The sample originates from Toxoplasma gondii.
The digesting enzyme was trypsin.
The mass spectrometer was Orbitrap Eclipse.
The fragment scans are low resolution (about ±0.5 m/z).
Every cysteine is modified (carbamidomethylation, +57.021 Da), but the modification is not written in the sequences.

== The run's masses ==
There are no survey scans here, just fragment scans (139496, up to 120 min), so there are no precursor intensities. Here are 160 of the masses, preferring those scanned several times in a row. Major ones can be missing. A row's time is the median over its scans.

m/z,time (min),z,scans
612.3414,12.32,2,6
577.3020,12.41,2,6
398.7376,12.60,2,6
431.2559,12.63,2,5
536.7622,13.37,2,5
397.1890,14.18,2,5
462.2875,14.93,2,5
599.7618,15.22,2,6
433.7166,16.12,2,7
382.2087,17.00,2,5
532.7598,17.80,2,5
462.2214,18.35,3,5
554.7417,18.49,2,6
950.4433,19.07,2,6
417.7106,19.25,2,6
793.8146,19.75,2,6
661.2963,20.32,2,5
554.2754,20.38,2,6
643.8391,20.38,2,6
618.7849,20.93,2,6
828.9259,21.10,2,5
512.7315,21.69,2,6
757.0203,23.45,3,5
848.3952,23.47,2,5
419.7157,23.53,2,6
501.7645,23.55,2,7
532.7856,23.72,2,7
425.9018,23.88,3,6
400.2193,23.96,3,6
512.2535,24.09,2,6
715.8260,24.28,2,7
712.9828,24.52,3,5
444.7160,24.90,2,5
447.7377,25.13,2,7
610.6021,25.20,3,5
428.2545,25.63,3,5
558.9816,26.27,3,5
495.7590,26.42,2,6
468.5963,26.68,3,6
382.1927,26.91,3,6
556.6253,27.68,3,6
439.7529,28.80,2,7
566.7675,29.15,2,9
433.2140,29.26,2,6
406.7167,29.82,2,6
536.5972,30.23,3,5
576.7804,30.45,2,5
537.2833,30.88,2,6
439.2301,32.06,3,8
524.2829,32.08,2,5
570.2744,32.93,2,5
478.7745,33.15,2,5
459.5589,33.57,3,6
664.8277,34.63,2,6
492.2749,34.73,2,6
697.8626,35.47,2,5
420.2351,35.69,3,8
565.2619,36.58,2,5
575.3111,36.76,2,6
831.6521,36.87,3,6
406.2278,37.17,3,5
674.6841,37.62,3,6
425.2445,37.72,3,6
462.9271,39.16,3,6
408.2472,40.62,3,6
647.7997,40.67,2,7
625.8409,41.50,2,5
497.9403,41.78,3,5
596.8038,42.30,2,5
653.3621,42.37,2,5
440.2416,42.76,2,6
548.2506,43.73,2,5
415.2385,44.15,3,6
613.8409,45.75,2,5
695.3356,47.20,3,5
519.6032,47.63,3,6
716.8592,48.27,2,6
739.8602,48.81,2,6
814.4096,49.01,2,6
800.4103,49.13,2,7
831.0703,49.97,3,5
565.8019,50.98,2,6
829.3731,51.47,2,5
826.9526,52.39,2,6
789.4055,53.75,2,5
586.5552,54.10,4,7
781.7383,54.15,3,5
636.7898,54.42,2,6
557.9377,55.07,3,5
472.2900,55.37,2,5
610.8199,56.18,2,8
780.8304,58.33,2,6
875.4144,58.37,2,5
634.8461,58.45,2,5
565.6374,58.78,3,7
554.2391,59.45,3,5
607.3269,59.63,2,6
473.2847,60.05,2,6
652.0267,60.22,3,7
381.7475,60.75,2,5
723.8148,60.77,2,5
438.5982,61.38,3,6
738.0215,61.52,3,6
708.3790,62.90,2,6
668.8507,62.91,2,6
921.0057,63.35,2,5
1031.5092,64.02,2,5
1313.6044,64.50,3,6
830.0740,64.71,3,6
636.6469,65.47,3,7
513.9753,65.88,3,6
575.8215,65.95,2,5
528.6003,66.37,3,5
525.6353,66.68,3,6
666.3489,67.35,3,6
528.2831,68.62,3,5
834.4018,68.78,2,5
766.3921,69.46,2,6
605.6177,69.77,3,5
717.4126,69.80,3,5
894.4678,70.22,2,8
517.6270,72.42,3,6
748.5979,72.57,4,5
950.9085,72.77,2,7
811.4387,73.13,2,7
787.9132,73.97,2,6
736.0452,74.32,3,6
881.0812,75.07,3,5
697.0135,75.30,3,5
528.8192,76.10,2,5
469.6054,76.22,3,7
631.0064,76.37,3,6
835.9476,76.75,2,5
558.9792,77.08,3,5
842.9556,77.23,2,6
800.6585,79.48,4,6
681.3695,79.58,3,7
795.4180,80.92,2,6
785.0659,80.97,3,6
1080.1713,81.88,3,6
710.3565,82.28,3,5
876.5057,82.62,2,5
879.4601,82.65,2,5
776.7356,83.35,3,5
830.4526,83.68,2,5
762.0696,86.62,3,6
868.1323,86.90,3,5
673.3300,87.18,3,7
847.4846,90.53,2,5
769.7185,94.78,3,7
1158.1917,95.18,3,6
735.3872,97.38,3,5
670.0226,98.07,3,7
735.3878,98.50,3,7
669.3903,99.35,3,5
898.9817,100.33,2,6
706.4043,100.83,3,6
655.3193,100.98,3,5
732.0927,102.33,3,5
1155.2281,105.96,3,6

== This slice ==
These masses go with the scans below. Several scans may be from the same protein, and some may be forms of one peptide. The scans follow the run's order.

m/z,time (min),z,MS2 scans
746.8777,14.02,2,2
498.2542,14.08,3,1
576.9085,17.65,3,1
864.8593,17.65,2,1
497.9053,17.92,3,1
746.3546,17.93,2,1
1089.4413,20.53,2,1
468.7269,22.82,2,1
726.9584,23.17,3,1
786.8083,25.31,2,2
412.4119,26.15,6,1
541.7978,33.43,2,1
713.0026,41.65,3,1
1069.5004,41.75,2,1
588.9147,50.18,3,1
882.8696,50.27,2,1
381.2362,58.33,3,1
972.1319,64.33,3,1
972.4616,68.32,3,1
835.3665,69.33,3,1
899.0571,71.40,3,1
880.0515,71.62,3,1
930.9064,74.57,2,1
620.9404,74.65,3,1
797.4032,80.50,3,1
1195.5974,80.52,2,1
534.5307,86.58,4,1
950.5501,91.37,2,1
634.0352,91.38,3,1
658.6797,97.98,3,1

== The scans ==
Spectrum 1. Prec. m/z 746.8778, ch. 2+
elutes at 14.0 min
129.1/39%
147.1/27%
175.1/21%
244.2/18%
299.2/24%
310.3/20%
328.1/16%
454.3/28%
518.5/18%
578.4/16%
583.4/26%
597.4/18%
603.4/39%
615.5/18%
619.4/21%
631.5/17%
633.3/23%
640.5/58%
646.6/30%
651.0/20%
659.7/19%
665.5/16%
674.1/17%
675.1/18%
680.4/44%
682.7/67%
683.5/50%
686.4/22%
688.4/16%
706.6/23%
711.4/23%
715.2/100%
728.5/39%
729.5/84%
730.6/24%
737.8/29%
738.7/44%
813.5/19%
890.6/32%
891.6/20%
Rank 1: KGECKPLPGSEYK
Probability correct: 99%
Source protein: Microneme protein MIC7 (MIC7, A0A125YX17)
Interpreted peaks: 129.1 -> y1-H2O | 147.1 -> y1 | 310.3 -> y2 | 583.4 -> y5 | 603.4 -> b5 | 674.1 -> b12++ or y12-H2O++ | 680.4 -> y6 | 682.7 -> y12++ | 737.8 -> parent-H2O++ | 813.5 -> b7 | 890.6 -> y8 | 891.6 -> y8 isotope

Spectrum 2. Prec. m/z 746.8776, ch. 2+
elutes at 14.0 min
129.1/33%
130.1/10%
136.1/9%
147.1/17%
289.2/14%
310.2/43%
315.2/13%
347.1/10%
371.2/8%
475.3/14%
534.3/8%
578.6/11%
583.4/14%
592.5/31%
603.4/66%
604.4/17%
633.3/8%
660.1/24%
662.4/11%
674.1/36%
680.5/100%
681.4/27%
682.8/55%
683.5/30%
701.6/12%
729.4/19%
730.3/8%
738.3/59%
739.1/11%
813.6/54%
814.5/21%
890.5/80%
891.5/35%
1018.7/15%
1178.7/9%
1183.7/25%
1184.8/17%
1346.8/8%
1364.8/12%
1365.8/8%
The same precursor as scan 1 and at about the same time. The peaks in common include scan 1's b5, b7, y1, y2, y5, y6, y8 and y12++.
Rank 1: KGECKPLPGSEYK
Probability correct: 99%
Source protein: Microneme protein MIC7 (MIC7, A0A125YX17)
Interpreted peaks: 129.1 -> y1-H2O | 136.1 -> immonium Y | 147.1 -> y1 | 310.2 -> y2 | 315.2 -> b3 | 475.3 -> b4 | 583.4 -> y5 | 592.5 -> b11++ | 603.4 -> b5 | 604.4 -> b5 isotope | 662.4 -> y6-H2O | 674.1 -> b12++ or y12-H2O++ | 680.5 -> y6 | 681.4 -> y6 isotope | 682.8 -> y12++ | 738.3 -> parent-H2O++ | 813.6 -> b7 | 814.5 -> b7 isotope | 890.5 -> y8 | 891.5 -> y8 isotope | 1018.7 -> y9 | 1178.7 -> y10 | 1183.7 -> b11 | 1184.8 -> b11 isotope | 1346.8 -> b12 | 1364.8 -> y12 | 1365.8 -> y12 isotope

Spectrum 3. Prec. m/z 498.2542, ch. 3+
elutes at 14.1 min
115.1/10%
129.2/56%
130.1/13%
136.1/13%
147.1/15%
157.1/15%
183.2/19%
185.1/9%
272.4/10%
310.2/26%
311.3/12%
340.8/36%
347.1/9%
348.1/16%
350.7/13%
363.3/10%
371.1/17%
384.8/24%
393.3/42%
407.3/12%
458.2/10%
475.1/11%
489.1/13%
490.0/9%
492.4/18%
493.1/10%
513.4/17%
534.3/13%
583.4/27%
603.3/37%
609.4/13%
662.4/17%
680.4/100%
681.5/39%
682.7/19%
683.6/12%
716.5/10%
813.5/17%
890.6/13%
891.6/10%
Same neutral mass as scan 2, in a different charge state and at about the same time. The peaks in common include scan 2's b4, b5, b7, y1, y2, y5, y6 and y8.
Rank 1: KGECKPLPGSEYK
Probability correct: 99%
Source protein: Microneme protein MIC7 (MIC7, A0A125YX17)
Interpreted peaks: 129.2 -> y1-H2O | 136.1 -> immonium Y | 147.1 -> y1 | 310.2 -> y2 | 340.8 -> y6++ | 350.7 -> b6++ | 407.3 -> b7++ | 458.2 -> b4-NH3 | 475.1 -> b4 | 492.4 -> parent-H2O+++ | 583.4 -> y5 | 603.3 -> b5 | 662.4 -> y6-H2O | 680.4 -> y6 | 681.5 -> y6 isotope | 813.5 -> b7 | 890.6 -> y8 | 891.6 -> y8 isotope

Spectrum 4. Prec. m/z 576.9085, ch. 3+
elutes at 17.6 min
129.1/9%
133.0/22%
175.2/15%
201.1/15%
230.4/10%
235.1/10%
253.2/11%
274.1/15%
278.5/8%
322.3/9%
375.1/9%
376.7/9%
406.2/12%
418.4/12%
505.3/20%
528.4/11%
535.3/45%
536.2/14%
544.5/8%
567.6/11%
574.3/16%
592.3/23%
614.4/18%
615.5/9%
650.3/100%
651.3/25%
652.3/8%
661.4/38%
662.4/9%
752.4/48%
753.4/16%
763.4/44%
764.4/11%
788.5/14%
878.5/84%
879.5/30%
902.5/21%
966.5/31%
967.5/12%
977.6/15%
Rank 1: RM(+15.99)NSSCVDIDECAR
Probability correct: 99%
Source protein: Microneme protein MIC7 (MIC7, A0A125YX17)
Interpreted peaks: 175.2 -> y1 | 253.2 -> b4++ | 376.7 -> b6++ | 406.2 -> y3 | 418.4 -> b3 | 505.3 -> b4 | 535.3 -> y4 | 536.2 -> y4 isotope | 574.3 -> b5-H2O | 592.3 -> b5 | 650.3 -> y5 | 651.3 -> y5 isotope | 752.4 -> b6 | 753.4 -> b6 isotope | 763.4 -> y6 | 764.4 -> y6 isotope | 878.5 -> y7 | 879.5 -> y7 isotope | 966.5 -> b8 | 967.5 -> b8 isotope | 977.6 -> y8

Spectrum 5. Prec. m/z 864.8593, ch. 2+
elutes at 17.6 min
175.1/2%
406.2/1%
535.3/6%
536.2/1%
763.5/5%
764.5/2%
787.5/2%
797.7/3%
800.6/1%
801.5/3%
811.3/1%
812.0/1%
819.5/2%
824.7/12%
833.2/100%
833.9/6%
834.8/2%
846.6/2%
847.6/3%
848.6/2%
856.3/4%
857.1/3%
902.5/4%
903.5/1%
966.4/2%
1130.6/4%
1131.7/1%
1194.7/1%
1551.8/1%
Same neutral mass as scan 4, at another charge and at about the same time. Recurring here: scan 4's b8, y1, y3, y4 and y6.
Rank 1: RM(+15.99)NSSCVDIDECAR
Probability correct: 90%
Source protein: Microneme protein MIC7 (MIC7, A0A125YX17)
Interpreted peaks: 175.1 -> y1 | 406.2 -> y3 | 535.3 -> y4 | 536.2 -> y4 isotope | 763.5 -> y6 | 764.5 -> y6 isotope | 966.4 -> b8

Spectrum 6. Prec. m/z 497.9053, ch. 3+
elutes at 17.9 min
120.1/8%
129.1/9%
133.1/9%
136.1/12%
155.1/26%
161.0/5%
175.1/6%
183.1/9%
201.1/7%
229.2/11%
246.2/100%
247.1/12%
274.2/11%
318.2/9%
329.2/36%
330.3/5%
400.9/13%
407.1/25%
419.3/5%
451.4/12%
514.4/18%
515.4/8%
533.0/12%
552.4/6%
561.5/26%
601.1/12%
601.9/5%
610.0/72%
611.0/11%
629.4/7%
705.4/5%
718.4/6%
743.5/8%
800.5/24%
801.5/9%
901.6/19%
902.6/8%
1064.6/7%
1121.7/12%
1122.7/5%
Rank 1: CLPGYTGNDGKPGR
Probability correct: 99%
Source protein: Microneme protein MIC7 (MIC7, A0A125YX17)
Interpreted peaks: 133.1 -> a1 | 136.1 -> immonium Y | 175.1 -> y1 | 229.2 -> y4++ | 246.2 -> a2 | 274.2 -> b2 | 329.2 -> y3 | 400.9 -> y8++ | 407.1 -> y12+++ | 451.4 -> y9++ | 514.4 -> y5 | 515.4 -> y5 isotope | 533.0 -> y10++ | 552.4 -> y11-H2O++ | 561.5 -> y11++ | 601.1 -> y12-H2O++ | 610.0 -> y12++ | 629.4 -> y6 | 743.5 -> y7 | 800.5 -> y8 | 801.5 -> y8 isotope | 901.6 -> y9 | 902.6 -> y9 isotope | 1064.6 -> y10 | 1121.7 -> y11 | 1122.7 -> y11 isotope

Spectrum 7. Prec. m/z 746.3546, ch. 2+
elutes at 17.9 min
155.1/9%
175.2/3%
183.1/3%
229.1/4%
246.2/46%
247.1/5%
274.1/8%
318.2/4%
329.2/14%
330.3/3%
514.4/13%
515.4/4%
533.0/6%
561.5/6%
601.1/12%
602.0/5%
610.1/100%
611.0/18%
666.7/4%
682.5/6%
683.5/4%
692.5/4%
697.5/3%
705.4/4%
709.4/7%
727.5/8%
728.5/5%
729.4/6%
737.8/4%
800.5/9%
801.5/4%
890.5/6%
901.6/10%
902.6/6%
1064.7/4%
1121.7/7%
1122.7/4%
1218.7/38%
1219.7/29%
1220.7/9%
The same neutral mass as scan 6, at another charge and at about the same time. Recurring here: scan 6's y5, y8, y9, y10, y10++, y11, y11++ and y12++.
Rank 1: CLPGYTGNDGKPGR
Probability correct: 99%
Source protein: Microneme protein MIC7 (MIC7, A0A125YX17)
Interpreted peaks: 175.2 -> y1 | 246.2 -> a2 | 274.1 -> b2 | 329.2 -> y3 | 514.4 -> y5 | 515.4 -> y5 isotope | 533.0 -> y10++ | 561.5 -> y11++ | 601.1 -> y12-H2O++ | 610.1 -> y12++ | 692.5 -> b6 | 800.5 -> y8 | 801.5 -> y8 isotope | 901.6 -> y9 | 902.6 -> y9 isotope | 1064.7 -> y10 | 1121.7 -> y11 | 1122.7 -> y11 isotope | 1218.7 -> y12 | 1219.7 -> y12 isotope

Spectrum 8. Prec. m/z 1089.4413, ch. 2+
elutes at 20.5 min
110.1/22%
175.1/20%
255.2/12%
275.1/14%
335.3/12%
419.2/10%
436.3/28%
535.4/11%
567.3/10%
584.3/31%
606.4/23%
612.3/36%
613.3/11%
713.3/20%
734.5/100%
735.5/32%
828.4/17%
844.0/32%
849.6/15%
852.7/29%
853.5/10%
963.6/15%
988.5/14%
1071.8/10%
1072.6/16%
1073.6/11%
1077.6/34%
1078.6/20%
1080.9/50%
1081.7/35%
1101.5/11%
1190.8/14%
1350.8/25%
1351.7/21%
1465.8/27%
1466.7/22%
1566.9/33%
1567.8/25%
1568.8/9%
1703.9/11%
Rank 1: GGCAEHTDCINNDGAAVTCR
Probability correct: 99%
Source protein: Microneme protein MIC7 (MIC7, A0A125YX17)
Interpreted peaks: 110.1 -> immonium H | 175.1 -> y1 | 275.1 -> b3 | 335.3 -> y2 | 419.2 -> y3-NH3 | 436.3 -> y3 | 535.4 -> y4 | 584.3 -> a6 | 606.4 -> y5 | 612.3 -> b6 | 613.3 -> b6 isotope | 713.3 -> b7 | 734.5 -> y7 | 735.5 -> y7 isotope | 828.4 -> b8 | 849.6 -> y8 | 852.7 -> y15++ | 963.6 -> y9 | 988.5 -> b9 | 1077.6 -> y10 | 1078.6 -> y10 isotope | 1080.9 -> parent-H2O++ | 1101.5 -> b10 | 1190.8 -> y11 | 1350.8 -> y12 | 1351.7 -> y12 isotope | 1465.8 -> y13 | 1466.7 -> y13 isotope | 1566.9 -> y14 | 1567.8 -> y14 isotope | 1703.9 -> y15

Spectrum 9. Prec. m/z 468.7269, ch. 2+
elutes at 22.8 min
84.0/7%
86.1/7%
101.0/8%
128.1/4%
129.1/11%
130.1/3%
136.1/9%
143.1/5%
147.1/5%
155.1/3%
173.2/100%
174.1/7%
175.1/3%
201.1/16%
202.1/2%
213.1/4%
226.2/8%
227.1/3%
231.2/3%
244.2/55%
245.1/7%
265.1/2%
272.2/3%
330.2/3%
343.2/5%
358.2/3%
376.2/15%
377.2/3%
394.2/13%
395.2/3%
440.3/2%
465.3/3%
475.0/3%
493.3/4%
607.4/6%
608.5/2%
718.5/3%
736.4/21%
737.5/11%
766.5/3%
Rank 1: none found

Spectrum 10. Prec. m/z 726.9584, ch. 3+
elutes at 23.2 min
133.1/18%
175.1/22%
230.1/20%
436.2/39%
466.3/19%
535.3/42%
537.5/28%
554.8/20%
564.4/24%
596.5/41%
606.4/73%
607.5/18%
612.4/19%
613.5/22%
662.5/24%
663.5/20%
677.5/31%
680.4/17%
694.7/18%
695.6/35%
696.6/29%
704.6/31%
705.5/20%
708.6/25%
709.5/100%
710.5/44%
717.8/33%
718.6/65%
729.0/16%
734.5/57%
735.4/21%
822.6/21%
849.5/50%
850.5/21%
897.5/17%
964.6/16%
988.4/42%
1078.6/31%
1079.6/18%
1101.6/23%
Compared with scan 8, the neutral mass is about 0.99 Da heavier. The peaks in common include scan 8's b9, b10, y1, y3, y4, y5, y7 and y8.
Rank 1: GGCAEHTDCINN(+0.98)DGAAVTCR
Probability correct: 90%
Also possible: GGCAEHTDCIN(+0.98)NDGAAVTCR, 10%
The doubt is over which residue is modified.
Source protein: Microneme protein MIC7 (MIC7, A0A125YX17)
Interpreted peaks (first sequence): 175.1 -> y1 | 436.2 -> y3 | 535.3 -> y4 | 596.5 -> y11++ | 606.4 -> y5 | 607.5 -> y5 isotope | 612.4 -> b6 | 677.5 -> y6 | 734.5 -> y7 | 735.4 -> y7 isotope | 849.5 -> y8 | 850.5 -> y8 isotope | 964.6 -> y9 | 988.4 -> b9 | 1078.6 -> y10 | 1079.6 -> y10 isotope | 1101.6 -> b10

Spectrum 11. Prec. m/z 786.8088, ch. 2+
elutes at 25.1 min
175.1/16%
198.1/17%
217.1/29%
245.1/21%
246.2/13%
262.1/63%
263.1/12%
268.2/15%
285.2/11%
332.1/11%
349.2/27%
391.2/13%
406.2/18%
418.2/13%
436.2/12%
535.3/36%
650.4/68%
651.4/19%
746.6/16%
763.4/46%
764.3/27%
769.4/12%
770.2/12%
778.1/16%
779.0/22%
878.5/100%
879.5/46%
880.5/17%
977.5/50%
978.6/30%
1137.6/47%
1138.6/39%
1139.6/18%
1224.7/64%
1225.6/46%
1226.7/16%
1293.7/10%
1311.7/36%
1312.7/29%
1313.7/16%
Against scan 4, this peptide measures about 156.10 Da lighter. Recurring here: scan 4's y1, y3, y4, y5, y6, y7 and y8. Moved by the same mass: scan 4's b3 to 262.1 (b2 here), b4 to 349.2 (b3 here), b5 to 436.2 (b4 here).
Rank 1: M(+15.99)NSSCVDIDECAR
Probability correct: 99%
Source protein: Microneme protein MIC7 (MIC7, A0A125YX17)
Interpreted peaks: 175.1 -> y1 | 245.1 -> b2-NH3 | 262.1 -> b2 | 332.1 -> b3-NH3 | 349.2 -> b3 | 406.2 -> y3 | 418.2 -> b4-H2O | 436.2 -> b4 | 535.3 -> y4 | 650.4 -> y5 | 651.4 -> y5 isotope | 763.4 -> y6 | 764.3 -> y6 isotope | 778.1 -> parent-H2O++ | 878.5 -> y7 | 879.5 -> y7 isotope | 977.5 -> y8 | 978.6 -> y8 isotope | 1137.6 -> y9 | 1138.6 -> y9 isotope | 1224.7 -> y10 | 1225.6 -> y10 isotope | 1293.7 -> y11-H2O | 1311.7 -> y11 | 1312.7 -> y11 isotope

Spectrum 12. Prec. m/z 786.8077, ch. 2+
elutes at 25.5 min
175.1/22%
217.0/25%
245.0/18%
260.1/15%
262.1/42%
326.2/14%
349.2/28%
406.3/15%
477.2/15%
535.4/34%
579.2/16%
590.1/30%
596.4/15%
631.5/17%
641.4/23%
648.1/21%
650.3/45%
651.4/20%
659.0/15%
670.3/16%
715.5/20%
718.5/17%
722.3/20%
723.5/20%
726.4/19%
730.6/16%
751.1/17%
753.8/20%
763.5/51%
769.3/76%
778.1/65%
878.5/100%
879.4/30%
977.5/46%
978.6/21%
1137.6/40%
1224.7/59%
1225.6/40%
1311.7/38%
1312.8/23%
The same precursor as scan 11 and at about the same time. Shared peaks include scan 11's y4, y5, y6, y7, y8, y9, y10 and y11.
Rank 1: M(+15.99)NSSCVDIDECAR
Probability correct: 99%
Source protein: Microneme protein MIC7 (MIC7, A0A125YX17)
Interpreted peaks: 175.1 -> y1 | 262.1 -> b2 | 349.2 -> b3 | 406.3 -> y3 | 535.4 -> y4 | 579.2 -> b5-NH3 | 596.4 -> b5 | 650.3 -> y5 | 651.4 -> y5 isotope | 763.5 -> y6 | 778.1 -> parent-H2O++ | 878.5 -> y7 | 879.4 -> y7 isotope | 977.5 -> y8 | 978.6 -> y8 isotope | 1137.6 -> y9 | 1224.7 -> y10 | 1225.6 -> y10 isotope | 1311.7 -> y11 | 1312.8 -> y11 isotope

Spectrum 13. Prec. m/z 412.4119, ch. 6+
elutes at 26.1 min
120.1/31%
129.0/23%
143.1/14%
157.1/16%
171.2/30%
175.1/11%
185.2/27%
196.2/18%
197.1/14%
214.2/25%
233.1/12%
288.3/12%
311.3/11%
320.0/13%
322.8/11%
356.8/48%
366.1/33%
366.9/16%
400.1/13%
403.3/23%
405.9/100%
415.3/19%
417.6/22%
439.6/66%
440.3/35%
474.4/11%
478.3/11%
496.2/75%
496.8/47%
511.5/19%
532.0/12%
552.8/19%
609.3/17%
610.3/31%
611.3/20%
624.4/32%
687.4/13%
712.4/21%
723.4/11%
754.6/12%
Rank 1: no peptide assigned

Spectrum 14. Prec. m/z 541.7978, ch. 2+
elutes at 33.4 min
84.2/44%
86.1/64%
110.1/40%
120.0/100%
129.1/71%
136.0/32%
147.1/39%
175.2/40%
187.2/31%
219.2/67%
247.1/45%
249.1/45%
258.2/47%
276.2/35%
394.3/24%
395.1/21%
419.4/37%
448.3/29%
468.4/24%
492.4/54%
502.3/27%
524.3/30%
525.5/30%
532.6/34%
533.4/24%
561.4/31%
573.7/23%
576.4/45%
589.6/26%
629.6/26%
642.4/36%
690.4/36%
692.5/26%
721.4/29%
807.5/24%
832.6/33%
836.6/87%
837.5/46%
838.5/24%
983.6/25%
Rank 1: VFFLKGDEK
Probability correct: 99%
Source protein: Glucose-6-phosphate 1-dehydrogenase (TGME49_278830, A0A125YW58)
Interpreted peaks: 86.1 -> immonium L/I | 120.0 -> immonium F | 129.1 -> y1-H2O | 147.1 -> y1 | 219.2 -> a2 | 247.1 -> b2 | 276.2 -> y2 | 394.3 -> b3 | 448.3 -> y4 | 492.4 -> y8++ | 532.6 -> parent-H2O++ | 576.4 -> y5 | 692.5 -> b6 | 807.5 -> b7 | 836.6 -> y7 | 837.5 -> y7 isotope | 983.6 -> y8

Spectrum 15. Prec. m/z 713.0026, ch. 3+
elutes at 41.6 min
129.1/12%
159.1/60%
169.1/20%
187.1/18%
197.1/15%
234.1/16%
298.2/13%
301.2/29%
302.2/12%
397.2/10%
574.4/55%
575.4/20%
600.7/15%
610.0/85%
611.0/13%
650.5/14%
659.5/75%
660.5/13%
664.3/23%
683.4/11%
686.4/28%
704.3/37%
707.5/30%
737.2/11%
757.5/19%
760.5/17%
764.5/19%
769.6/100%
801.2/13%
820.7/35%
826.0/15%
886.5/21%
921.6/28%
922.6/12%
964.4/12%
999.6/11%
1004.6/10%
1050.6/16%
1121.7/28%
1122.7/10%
Rank 1: SVDGQLPGYTDDDTVPKDSK
Probability correct: 90%
Source protein: Glucose-6-phosphate 1-dehydrogenase (TGME49_278830, A0A125YW58)
Interpreted peaks: 129.1 -> y1-H2O | 159.1 -> a2 | 169.1 -> b2-H2O | 187.1 -> b2 | 234.1 -> y2 | 574.4 -> y5 | 575.4 -> y5 isotope | 683.4 -> y12-H2O++ | 707.5 -> parent-H2O+++ | 757.5 -> y7-NH3 | 760.5 -> y14-H2O++ | 769.6 -> y14++ | 826.0 -> y15++ | 1004.6 -> y9

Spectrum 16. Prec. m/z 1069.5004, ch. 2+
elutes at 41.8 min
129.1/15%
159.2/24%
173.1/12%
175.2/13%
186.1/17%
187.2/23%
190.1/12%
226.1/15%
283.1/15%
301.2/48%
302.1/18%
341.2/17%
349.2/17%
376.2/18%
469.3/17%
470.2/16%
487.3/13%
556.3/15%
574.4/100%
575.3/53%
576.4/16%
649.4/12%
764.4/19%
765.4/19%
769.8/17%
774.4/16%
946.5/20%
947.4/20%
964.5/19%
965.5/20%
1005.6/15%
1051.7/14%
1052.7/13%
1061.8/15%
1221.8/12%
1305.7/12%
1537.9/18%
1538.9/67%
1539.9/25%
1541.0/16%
Rank 1: SVDGQLPGYTDDDTVPKDSK picked at isotope +1
Probability correct: 90%
Source protein: Glucose-6-phosphate 1-dehydrogenase (TGME49_278830, A0A125YW58)
Interpreted peaks: 129.1 -> y1-H2O | 159.2 -> a2 | 187.2 -> b2 | 341.2 -> b4-H2O | 349.2 -> y3 | 469.3 -> b5-H2O | 487.3 -> b5 | 556.3 -> y5-H2O | 574.4 -> y5 | 774.4 -> y7 | 1537.9 -> y14

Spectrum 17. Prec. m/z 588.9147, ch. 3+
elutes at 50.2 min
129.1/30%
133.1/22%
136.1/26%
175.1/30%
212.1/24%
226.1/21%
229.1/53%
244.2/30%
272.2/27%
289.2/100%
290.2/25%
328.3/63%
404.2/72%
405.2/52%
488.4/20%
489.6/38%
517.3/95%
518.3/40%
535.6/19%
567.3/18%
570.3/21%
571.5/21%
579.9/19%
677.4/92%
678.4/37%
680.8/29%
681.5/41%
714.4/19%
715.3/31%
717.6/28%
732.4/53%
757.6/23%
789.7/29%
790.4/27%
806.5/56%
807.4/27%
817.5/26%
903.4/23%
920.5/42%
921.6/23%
Rank 1: NNVCEDINECLDNR
Probability correct: 99%
Source protein: Microneme protein MIC7 (MIC7, A0A125YX17)
Interpreted peaks: 175.1 -> y1 | 212.1 -> b2-NH3 | 229.1 -> b2 | 272.2 -> y2-NH3 | 289.2 -> y2 | 328.3 -> b3 | 404.2 -> y3 | 488.4 -> b4 | 517.3 -> y4 | 518.3 -> y4 isotope | 677.4 -> y5 | 678.4 -> y5 isotope | 681.5 -> b11++ | 714.4 -> b6-H2O | 715.3 -> b6-NH3 | 732.4 -> b6 | 806.5 -> y6 | 807.4 -> y6 isotope | 903.4 -> y7-NH3 | 920.5 -> y7 | 921.6 -> y7 isotope

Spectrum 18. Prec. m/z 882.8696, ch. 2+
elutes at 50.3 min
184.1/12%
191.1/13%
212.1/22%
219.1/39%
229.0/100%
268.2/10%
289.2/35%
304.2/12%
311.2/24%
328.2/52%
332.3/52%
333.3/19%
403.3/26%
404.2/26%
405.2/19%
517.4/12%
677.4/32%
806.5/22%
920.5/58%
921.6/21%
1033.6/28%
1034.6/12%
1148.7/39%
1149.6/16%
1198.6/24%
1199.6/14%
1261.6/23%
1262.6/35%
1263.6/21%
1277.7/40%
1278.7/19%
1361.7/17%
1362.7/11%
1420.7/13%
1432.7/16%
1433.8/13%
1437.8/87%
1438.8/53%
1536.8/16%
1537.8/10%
The same neutral mass as scan 17, in a different charge state and at about the same time. The peaks in common include scan 17's b2, b3, y2, y3, y4, y5, y6 and y7.
Rank 1: NNVCEDINECLDNR
Probability correct: 99%
Source protein: Microneme protein MIC7 (MIC7, A0A125YX17)
Interpreted peaks: 212.1 -> b2-NH3 | 229.0 -> b2 | 289.2 -> y2 | 311.2 -> b3-NH3 | 328.2 -> b3 | 404.2 -> y3 | 517.4 -> y4 | 677.4 -> y5 | 806.5 -> y6 | 920.5 -> y7 | 921.6 -> y7 isotope | 1033.6 -> y8 | 1034.6 -> y8 isotope | 1148.7 -> y9 | 1149.6 -> y9 isotope | 1277.7 -> y10 | 1278.7 -> y10 isotope | 1361.7 -> b11 | 1362.7 -> b11 isotope | 1420.7 -> y11-NH3 | 1437.8 -> y11 | 1438.8 -> y11 isotope | 1536.8 -> y12 | 1537.8 -> y12 isotope

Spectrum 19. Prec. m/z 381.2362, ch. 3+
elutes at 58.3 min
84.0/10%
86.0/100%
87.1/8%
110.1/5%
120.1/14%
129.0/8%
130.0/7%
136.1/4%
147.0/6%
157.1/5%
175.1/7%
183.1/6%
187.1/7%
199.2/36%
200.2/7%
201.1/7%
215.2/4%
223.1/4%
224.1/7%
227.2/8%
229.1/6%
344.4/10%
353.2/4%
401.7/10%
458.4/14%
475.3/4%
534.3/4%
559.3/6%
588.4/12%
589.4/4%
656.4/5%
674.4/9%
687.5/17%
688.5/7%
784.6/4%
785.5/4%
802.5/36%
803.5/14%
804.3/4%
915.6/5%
Rank 1: LLLDVIRGDK
Probability correct: 99%
Source protein: Glucose-6-phosphate 1-dehydrogenase (TGME49_278830, A0A125YW58)
Interpreted peaks: 86.0 -> immonium L/I | 147.0 -> y1 | 199.2 -> a2 | 227.2 -> b2 | 344.4 -> y6++ | 401.7 -> y7++ | 458.4 -> y8++ | 475.3 -> y4 | 588.4 -> y5 | 589.4 -> y5 isotope | 687.5 -> y6 | 688.5 -> y6 isotope | 785.5 -> y7-NH3 | 802.5 -> y7 | 803.5 -> y7 isotope | 915.6 -> y8

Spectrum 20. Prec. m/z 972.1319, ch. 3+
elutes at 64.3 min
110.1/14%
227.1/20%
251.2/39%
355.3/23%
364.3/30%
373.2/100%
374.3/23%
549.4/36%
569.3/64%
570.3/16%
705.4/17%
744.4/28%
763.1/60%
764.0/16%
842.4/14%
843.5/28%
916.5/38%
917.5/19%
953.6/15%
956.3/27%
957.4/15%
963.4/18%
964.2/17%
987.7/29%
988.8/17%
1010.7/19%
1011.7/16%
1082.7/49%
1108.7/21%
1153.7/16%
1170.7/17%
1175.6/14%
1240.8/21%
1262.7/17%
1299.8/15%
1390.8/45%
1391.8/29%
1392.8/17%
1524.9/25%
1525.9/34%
Rank 1: HLLGQPNGVACDQPGAECGGDVLPVPEK
Probability correct: 99%
Source protein: Glucose-6-phosphate 1-dehydrogenase (TGME49_278830, A0A125YW58)
Interpreted peaks: 110.1 -> immonium H | 251.2 -> b2 | 355.3 -> y3-H2O | 364.3 -> b3 | 373.2 -> y3 | 374.3 -> y3 isotope | 549.4 -> b5 | 569.3 -> y5 | 570.3 -> y5 isotope | 705.4 -> y14-H2O++ | 744.4 -> b14++ | 763.1 -> y15++ | 916.5 -> b9 | 917.5 -> b9 isotope | 953.6 -> y9 | 987.7 -> b10 | 988.8 -> b10 isotope | 1010.7 -> y10 | 1011.7 -> y10 isotope | 1170.7 -> y11 | 1262.7 -> b12 or b25-H2O++ | 1299.8 -> y12 | 1390.8 -> b13 | 1391.8 -> b13 isotope | 1524.9 -> y15

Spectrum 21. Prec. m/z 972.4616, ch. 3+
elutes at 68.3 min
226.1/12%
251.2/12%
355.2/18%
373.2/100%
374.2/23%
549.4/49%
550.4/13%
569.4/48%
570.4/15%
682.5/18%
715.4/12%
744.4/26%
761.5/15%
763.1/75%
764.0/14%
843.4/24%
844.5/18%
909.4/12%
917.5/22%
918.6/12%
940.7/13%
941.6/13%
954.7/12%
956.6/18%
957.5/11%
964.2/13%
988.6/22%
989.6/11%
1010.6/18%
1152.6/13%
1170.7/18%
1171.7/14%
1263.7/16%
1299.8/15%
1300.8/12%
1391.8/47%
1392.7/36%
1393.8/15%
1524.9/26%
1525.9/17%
Relative to scan 20, the neutral mass is about 0.99 Da heavier. Recurring here: scan 20's b5, y3, y5, y10, y11, y12, y15 and y15++.
Rank 1: HLLGQPN(+0.98)GVACDQPGAECGGDVLPVPEK
Probability correct: 90%
Source protein: Glucose-6-phosphate 1-dehydrogenase (TGME49_278830, A0A125YW58)
Interpreted peaks: 251.2 -> b2 | 355.2 -> y3-H2O | 373.2 -> y3 | 374.2 -> y3 isotope | 549.4 -> b5 | 550.4 -> b5 isotope | 569.4 -> y5 | 570.4 -> y5 isotope | 682.5 -> y6 | 744.4 -> b7-NH3 | 761.5 -> b7 | 763.1 -> y15++ | 917.5 -> b9 | 918.6 -> b9 isotope | 988.6 -> b10 | 989.6 -> b10 isotope | 1010.6 -> y10 | 1152.6 -> y11-H2O | 1170.7 -> y11 | 1171.7 -> y11 isotope | 1263.7 -> b12 | 1299.8 -> y12 | 1300.8 -> y12 isotope | 1391.8 -> b13 | 1392.7 -> b13 isotope | 1524.9 -> y15 | 1525.9 -> y15 isotope

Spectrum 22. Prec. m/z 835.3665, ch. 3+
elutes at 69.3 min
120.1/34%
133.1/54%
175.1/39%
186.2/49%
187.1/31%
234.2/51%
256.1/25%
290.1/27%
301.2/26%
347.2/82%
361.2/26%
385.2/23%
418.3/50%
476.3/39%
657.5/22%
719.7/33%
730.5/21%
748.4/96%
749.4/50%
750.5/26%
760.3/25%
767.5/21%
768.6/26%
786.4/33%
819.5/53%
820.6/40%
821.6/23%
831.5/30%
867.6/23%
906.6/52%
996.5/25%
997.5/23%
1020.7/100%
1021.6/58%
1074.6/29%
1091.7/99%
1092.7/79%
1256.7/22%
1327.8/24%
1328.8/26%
Rank 1: DACESGGTAFCGTVANSAGCIALSK
Probability correct: 90%
Source protein: Microneme protein MIC7 (MIC7, A0A125YX17)
Interpreted peaks: 120.1 -> immonium F | 234.2 -> y2 | 347.2 -> b3 | 418.3 -> y4 | 476.3 -> b4 | 730.5 -> y7-H2O | 748.4 -> y7 | 749.4 -> y7 isotope | 760.3 -> b8-H2O | 819.5 -> y8 | 831.5 -> b9-H2O | 906.6 -> y9 | 996.5 -> b10 | 1020.7 -> y10 | 1021.6 -> y10 isotope | 1074.6 -> y11-NH3 | 1091.7 -> y11 | 1092.7 -> y11 isotope

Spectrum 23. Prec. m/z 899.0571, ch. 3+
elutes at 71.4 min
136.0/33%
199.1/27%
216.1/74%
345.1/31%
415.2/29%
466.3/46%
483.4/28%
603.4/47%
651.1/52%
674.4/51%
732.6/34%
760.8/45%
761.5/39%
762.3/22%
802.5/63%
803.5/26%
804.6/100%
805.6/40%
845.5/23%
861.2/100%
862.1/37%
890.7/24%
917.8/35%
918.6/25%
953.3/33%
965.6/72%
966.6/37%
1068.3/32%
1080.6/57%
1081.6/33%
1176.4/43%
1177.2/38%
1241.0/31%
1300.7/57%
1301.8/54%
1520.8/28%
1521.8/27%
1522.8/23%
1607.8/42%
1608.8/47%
Rank 1: TNESEDDALLSGYGYDYGAAHSFRG
Probability correct: 99%
Source protein: Microneme protein MIC7 (MIC7, A0A125YX17)
Interpreted peaks: 136.0 -> immonium Y | 199.1 -> b2-NH3 | 216.1 -> b2 | 345.1 -> b3 | 415.2 -> b4-NH3 | 466.3 -> y4 | 483.4 -> y9++ | 603.4 -> y5 | 651.1 -> y12++ | 674.4 -> y6 | 732.6 -> y13++ | 760.8 -> y14++ | 802.5 -> y8 | 803.5 -> y8 isotope | 804.6 -> y15++ | 845.5 -> b8-NH3 | 861.2 -> y16++ | 917.8 -> y17++ | 953.3 -> y18++ | 965.6 -> y9 | 966.6 -> y9 isotope | 1068.3 -> y20++ | 1080.6 -> y10 | 1081.6 -> y10 isotope | 1176.4 -> y22++ | 1300.7 -> y12 | 1301.8 -> y12 isotope | 1520.8 -> y14 | 1521.8 -> y14 isotope | 1607.8 -> y15 | 1608.8 -> y15 isotope

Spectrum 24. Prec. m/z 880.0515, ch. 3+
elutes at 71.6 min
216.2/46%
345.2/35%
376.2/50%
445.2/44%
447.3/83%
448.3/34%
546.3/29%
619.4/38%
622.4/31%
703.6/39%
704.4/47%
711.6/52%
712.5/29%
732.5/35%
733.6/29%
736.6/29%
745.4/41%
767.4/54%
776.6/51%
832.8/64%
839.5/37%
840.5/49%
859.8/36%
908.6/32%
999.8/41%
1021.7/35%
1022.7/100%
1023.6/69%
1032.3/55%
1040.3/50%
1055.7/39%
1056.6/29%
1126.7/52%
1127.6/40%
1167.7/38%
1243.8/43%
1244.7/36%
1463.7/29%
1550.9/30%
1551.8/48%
Against scan 23, the neutral mass is about 57.02 Da lighter. The peaks in common include scan 23's b2 and b3. Shifted by that mass, divided by the ion's charge: that scan's y5 to 546.3 (y4 here), y8 to 745.4 (y7 here), y9 to 908.6 (y8 here), y12 to 1243.8 (y11 here), y12++ to 622.4 (y11++ here).
Rank 1: TNESEDDALLSGYGYDYGAAHSFR
Probability correct: 90%
Source protein: Microneme protein MIC7 (MIC7, A0A125YX17)
Interpreted peaks: 216.2 -> b2 | 345.2 -> b3 | 546.3 -> y4 | 622.4 -> y11++ | 732.5 -> y13++ | 736.6 -> y20+++ | 745.4 -> y7 | 832.8 -> y15++ | 908.6 -> y8 | 1243.8 -> y11 | 1244.7 -> y11 isotope | 1463.7 -> y13 | 1550.9 -> y14

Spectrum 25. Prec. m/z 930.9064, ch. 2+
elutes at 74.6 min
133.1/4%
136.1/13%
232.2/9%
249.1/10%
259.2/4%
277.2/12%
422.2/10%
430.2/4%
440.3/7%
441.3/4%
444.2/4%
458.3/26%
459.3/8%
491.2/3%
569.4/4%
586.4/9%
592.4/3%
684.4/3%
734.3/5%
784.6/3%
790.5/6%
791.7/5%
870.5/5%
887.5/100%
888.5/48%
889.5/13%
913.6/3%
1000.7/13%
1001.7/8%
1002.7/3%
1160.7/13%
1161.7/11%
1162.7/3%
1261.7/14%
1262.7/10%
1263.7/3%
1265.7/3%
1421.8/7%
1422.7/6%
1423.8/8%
Rank 1: EFYCTCLPGFQPEGR
Probability correct: 99%
Source protein: Microneme protein MIC7 (MIC7, A0A125YX17)
Interpreted peaks: 136.1 -> immonium Y | 232.2 -> y2 | 249.1 -> a2 | 259.2 -> b2-H2O | 277.2 -> b2 | 422.2 -> b3-H2O | 444.2 -> y8++ | 458.3 -> y4 | 459.3 -> y4 isotope | 569.4 -> y5-NH3 | 586.4 -> y5 | 684.4 -> b5-NH3 | 790.5 -> y7 | 870.5 -> y8-NH3 | 887.5 -> y8 | 888.5 -> y8 isotope | 1000.7 -> y9 | 1001.7 -> y9 isotope | 1160.7 -> y10 | 1161.7 -> y10 isotope | 1261.7 -> y11 | 1262.7 -> y11 isotope | 1421.8 -> y12 | 1422.7 -> y12 isotope

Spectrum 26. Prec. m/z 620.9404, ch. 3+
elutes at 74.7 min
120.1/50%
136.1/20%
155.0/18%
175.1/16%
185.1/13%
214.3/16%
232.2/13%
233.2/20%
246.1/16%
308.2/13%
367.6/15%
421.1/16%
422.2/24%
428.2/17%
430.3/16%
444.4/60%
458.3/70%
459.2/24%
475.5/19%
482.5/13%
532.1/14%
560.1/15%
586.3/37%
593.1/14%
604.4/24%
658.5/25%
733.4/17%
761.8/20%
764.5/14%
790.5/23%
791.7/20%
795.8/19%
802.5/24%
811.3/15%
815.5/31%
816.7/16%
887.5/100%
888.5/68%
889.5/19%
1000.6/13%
The same neutral mass as scan 25, at another charge and at about the same time. Shared peaks include scan 25's y2, y4, y5, y7, y8, y8++ and y9.
Rank 1: EFYCTCLPGFQPEGR
Probability correct: 99%
Source protein: Microneme protein MIC7 (MIC7, A0A125YX17)
Interpreted peaks: 120.1 -> immonium F | 136.1 -> immonium Y | 175.1 -> y1 | 214.3 -> y2-H2O | 232.2 -> y2 | 444.4 -> y8++ | 458.3 -> y4 | 459.2 -> y4 isotope | 586.3 -> y5 | 733.4 -> y6 | 790.5 -> y7 | 815.5 -> b13++ | 887.5 -> y8 | 888.5 -> y8 isotope | 1000.6 -> y9

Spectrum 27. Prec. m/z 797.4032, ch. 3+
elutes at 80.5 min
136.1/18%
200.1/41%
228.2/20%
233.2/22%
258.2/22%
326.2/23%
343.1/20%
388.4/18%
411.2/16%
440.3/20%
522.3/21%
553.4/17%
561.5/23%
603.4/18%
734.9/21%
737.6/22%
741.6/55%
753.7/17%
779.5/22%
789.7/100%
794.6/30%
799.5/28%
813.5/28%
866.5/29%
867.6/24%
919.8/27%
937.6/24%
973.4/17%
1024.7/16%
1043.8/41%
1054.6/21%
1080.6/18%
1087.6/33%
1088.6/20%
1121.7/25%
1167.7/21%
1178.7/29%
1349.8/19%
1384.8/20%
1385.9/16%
Rank 1: NIDPLPYPAGSSGPSASYDLIQK
Probability correct: 99%
Source protein: Glucose-6-phosphate 1-dehydrogenase (TGME49_278830, A0A125YW58)
Interpreted peaks: 136.1 -> immonium Y | 200.1 -> a2 | 228.2 -> b2 | 258.2 -> y2-NH3 | 326.2 -> b3-NH3 | 343.1 -> b3 | 388.4 -> y3 | 440.3 -> b4 | 553.4 -> b5 | 561.5 -> y10++ | 779.5 -> y6 | 789.7 -> y16++ | 813.5 -> b7 | 866.5 -> y7 | 919.8 -> y18++ | 937.6 -> y8 | 1024.7 -> y9 or y20++ | 1121.7 -> y10 | 1178.7 -> y11

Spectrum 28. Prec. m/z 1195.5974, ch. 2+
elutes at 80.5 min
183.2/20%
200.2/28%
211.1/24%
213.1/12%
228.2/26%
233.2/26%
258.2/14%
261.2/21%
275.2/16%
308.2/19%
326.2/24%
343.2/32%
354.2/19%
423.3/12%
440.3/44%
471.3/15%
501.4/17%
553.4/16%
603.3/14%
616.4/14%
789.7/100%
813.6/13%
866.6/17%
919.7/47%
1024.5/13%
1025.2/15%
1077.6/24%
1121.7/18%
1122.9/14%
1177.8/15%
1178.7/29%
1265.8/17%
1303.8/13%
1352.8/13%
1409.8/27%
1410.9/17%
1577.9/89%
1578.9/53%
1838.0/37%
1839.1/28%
Same neutral mass as scan 27, at another charge and at about the same time. Shared peaks include that scan's b4, b5, b7, y7, y10, y11, y16++ and y18++.
Rank 1: NIDPLPYPAGSSGPSASYDLIQK
Probability correct: 99%
Source protein: Glucose-6-phosphate 1-dehydrogenase (TGME49_278830, A0A125YW58)
Interpreted peaks: 200.2 -> a2 | 211.1 -> b2-NH3 | 228.2 -> b2 | 258.2 -> y2-NH3 | 275.2 -> y2 | 326.2 -> b3-NH3 | 343.2 -> b3 | 423.3 -> b4-NH3 | 440.3 -> b4 | 501.4 -> y4 | 553.4 -> b5 | 616.4 -> y5 | 789.7 -> y16++ | 813.6 -> b7 | 866.6 -> y7 | 919.7 -> y18++ | 1024.5 -> y9 or y20++ | 1121.7 -> y10 | 1122.9 -> y10 isotope | 1178.7 -> y11 | 1265.8 -> y12 | 1352.8 -> y13 | 1409.8 -> y14 | 1410.9 -> y14 isotope | 1577.9 -> y16 | 1578.9 -> y16 isotope | 1838.0 -> y18 | 1839.1 -> y18 isotope

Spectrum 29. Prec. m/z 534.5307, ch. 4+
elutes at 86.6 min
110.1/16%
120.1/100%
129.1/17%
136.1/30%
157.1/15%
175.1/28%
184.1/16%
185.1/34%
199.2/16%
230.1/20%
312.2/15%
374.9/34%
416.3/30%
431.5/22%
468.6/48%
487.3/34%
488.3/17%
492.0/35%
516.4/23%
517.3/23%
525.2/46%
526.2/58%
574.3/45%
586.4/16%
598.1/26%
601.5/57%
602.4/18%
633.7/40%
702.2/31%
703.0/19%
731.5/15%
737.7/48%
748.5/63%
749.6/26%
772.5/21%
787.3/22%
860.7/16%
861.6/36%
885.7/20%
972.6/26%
Rank 1: NDDAFVAHGAYLLFNAIKR
Probability correct: 99%
Source protein: Glucose-6-phosphate 1-dehydrogenase (TGME49_278830, A0A125YW58)
Interpreted peaks: 110.1 -> immonium H | 120.1 -> immonium F | 136.1 -> immonium Y | 157.1 -> y1-H2O | 175.1 -> y1 | 230.1 -> b2 | 374.9 -> y6++ | 416.3 -> y3 | 431.5 -> y7++ | 468.6 -> y12+++ | 487.3 -> y4 | 492.0 -> y13+++ | 525.2 -> y14+++ | 574.3 -> y15+++ | 598.1 -> y16+++ | 601.5 -> y5 | 602.4 -> y5 isotope | 633.7 -> y11++ | 702.2 -> y12++ | 731.5 -> y6-NH3 | 737.7 -> y13++ | 748.5 -> y6 | 749.6 -> y6 isotope | 787.3 -> y14++ | 860.7 -> y15++ or b16++ | 861.6 -> y7

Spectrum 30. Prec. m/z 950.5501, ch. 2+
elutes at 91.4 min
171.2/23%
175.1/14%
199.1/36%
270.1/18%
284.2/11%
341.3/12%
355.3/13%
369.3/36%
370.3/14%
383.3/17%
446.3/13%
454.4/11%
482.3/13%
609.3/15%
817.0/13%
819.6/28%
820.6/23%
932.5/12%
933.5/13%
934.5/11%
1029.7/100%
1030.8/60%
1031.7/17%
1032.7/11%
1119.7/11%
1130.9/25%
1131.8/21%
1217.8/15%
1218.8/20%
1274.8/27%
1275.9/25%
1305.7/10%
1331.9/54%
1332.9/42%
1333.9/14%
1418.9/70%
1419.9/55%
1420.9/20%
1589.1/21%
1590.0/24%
Rank 1: VVIGLSGGSTPLPIYSALR
Probability correct: 99%
Source protein: Glucose-6-phosphate 1-dehydrogenase (TGME49_278830, A0A125YW58)
Interpreted peaks: 171.2 -> a2 | 175.1 -> y1 | 199.1 -> b2 | 284.2 -> a3 | 341.3 -> y3-H2O or a4 | 369.3 -> b4 | 446.3 -> y4 | 482.3 -> b5 | 609.3 -> y5 or y11++ | 819.6 -> y7 | 932.5 -> y8 | 1029.7 -> y9 | 1030.8 -> y9 isotope | 1130.9 -> y10 | 1131.8 -> y10 isotope | 1217.8 -> y11 | 1274.8 -> y12 | 1275.9 -> y12 isotope | 1331.9 -> y13 | 1332.9 -> y13 isotope | 1418.9 -> y14 | 1419.9 -> y14 isotope | 1589.1 -> y16 | 1590.0 -> y16 isotope

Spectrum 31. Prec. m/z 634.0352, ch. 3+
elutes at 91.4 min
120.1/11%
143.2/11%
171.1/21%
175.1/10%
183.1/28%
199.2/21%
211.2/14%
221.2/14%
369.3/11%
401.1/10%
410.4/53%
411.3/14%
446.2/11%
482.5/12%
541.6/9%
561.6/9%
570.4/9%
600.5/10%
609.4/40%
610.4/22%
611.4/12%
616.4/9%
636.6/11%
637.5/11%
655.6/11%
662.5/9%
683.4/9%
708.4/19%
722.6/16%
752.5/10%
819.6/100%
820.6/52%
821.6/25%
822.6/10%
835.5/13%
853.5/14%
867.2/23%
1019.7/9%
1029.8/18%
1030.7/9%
The same neutral mass as scan 30, at another charge and at about the same time. Recurring here: that scan's b2, b4, b5, y1, y4, y7 and y9.
Rank 1: VVIGLSGGSTPLPIYSALR
Probability correct: 99%
Source protein: Glucose-6-phosphate 1-dehydrogenase (TGME49_278830, A0A125YW58)
Interpreted peaks: 171.1 -> a2 | 175.1 -> y1 | 199.2 -> b2 | 369.3 -> b4 | 410.4 -> y7++ | 446.2 -> y4 | 482.5 -> b5 | 541.6 -> b12++ | 609.4 -> y5 | 683.4 -> b8 | 722.6 -> y6 | 752.5 -> b9-H2O | 819.6 -> y7 | 820.6 -> y7 isotope | 853.5 -> b10-H2O | 1029.8 -> y9 | 1030.7 -> y9 isotope

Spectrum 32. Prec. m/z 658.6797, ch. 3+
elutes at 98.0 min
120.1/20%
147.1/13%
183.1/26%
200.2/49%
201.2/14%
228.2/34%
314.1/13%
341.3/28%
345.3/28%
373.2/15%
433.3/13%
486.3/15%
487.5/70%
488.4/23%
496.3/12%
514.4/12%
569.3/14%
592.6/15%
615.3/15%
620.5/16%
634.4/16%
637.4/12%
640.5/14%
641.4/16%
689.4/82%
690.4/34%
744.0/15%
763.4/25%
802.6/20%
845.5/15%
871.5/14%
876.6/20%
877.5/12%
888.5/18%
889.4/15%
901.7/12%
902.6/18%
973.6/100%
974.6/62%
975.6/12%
Rank 1: NLIFPDTSLPLEDCIVK
Probability correct: 99%
Source protein: Glucose-6-phosphate 1-dehydrogenase (TGME49_278830, A0A125YW58)
Interpreted peaks: 120.1 -> immonium F | 147.1 -> y1 | 200.2 -> a2 | 228.2 -> b2 | 341.3 -> b3 | 487.5 -> y8++ | 634.4 -> y5 | 744.0 -> y13++ | 763.4 -> y6 | 871.5 -> b8-NH3 | 876.6 -> y7 | 877.5 -> y7 isotope | 888.5 -> b8 | 973.6 -> y8 | 974.6 -> y8 isotope

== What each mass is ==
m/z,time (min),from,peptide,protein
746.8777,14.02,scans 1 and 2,KGECKPLPGSEYK,MIC7
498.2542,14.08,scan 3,KGECKPLPGSEYK,MIC7
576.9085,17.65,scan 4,RM(+15.99)NSSCVDIDECAR,MIC7
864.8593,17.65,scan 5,RM(+15.99)NSSCVDIDECAR,MIC7
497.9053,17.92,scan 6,CLPGYTGNDGKPGR,MIC7
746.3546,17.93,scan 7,CLPGYTGNDGKPGR,MIC7
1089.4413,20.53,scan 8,GGCAEHTDCINNDGAAVTCR,MIC7
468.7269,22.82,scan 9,unassigned,-
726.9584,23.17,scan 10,GGCAEHTDCINN(+0.98)DGAAVTCR (site uncertain),MIC7
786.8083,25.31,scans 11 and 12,M(+15.99)NSSCVDIDECAR,MIC7
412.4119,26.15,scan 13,unassigned,-
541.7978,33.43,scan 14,VFFLKGDEK,Glucose-6-phosphate 1-dehydrogenase (A0A125YW58)
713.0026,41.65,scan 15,SVDGQLPGYTDDDTVPKDSK,Glucose-6-phosphate 1-dehydrogenase (A0A125YW58)
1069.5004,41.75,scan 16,SVDGQLPGYTDDDTVPKDSK picked at isotope +1,Glucose-6-phosphate 1-dehydrogenase (A0A125YW58)
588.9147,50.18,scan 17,NNVCEDINECLDNR,MIC7
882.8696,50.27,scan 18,NNVCEDINECLDNR,MIC7
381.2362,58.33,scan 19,LLLDVIRGDK,Glucose-6-phosphate 1-dehydrogenase (A0A125YW58)
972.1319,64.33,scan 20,HLLGQPNGVACDQPGAECGGDVLPVPEK,Glucose-6-phosphate 1-dehydrogenase (A0A125YW58)
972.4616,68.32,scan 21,HLLGQPN(+0.98)GVACDQPGAECGGDVLPVPEK,Glucose-6-phosphate 1-dehydrogenase (A0A125YW58)
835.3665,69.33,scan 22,DACESGGTAFCGTVANSAGCIALSK,MIC7
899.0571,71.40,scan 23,TNESEDDALLSGYGYDYGAAHSFRG,MIC7
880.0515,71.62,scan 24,TNESEDDALLSGYGYDYGAAHSFR,MIC7
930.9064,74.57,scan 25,EFYCTCLPGFQPEGR,MIC7
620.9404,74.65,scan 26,EFYCTCLPGFQPEGR,MIC7
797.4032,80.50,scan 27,NIDPLPYPAGSSGPSASYDLIQK,Glucose-6-phosphate 1-dehydrogenase (A0A125YW58)
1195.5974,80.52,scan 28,NIDPLPYPAGSSGPSASYDLIQK,Glucose-6-phosphate 1-dehydrogenase (A0A125YW58)
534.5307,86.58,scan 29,NDDAFVAHGAYLLFNAIKR,Glucose-6-phosphate 1-dehydrogenase (A0A125YW58)
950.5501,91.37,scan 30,VVIGLSGGSTPLPIYSALR,Glucose-6-phosphate 1-dehydrogenase (A0A125YW58)
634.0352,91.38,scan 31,VVIGLSGGSTPLPIYSALR,Glucose-6-phosphate 1-dehydrogenase (A0A125YW58)
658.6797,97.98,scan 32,NLIFPDTSLPLEDCIVK,Glucose-6-phosphate 1-dehydrogenase (A0A125YW58)

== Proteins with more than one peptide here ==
- Scans 1, 2, 3, 4, 5, 6, 7, 8, 10, 11, 12, 17, 18, 22, 23, 24, 25 and 26: 10 peptides of Microneme protein MIC7 (MIC7, A0A125YX17). These scans cover residues 8-61, 94-141, 225-237 and 316-340 of its 340 residues.
- Scans 14, 15, 16, 19, 20, 21, 27, 28, 29, 30, 31 and 32: 8 peptides of Glucose-6-phosphate 1-dehydrogenase (TGME49_278830, A0A125YW58). These scans cover residues 77-95, 105-123, 193-237, 315-323, 666-685, 796-805 and 832-854 of its 878 residues.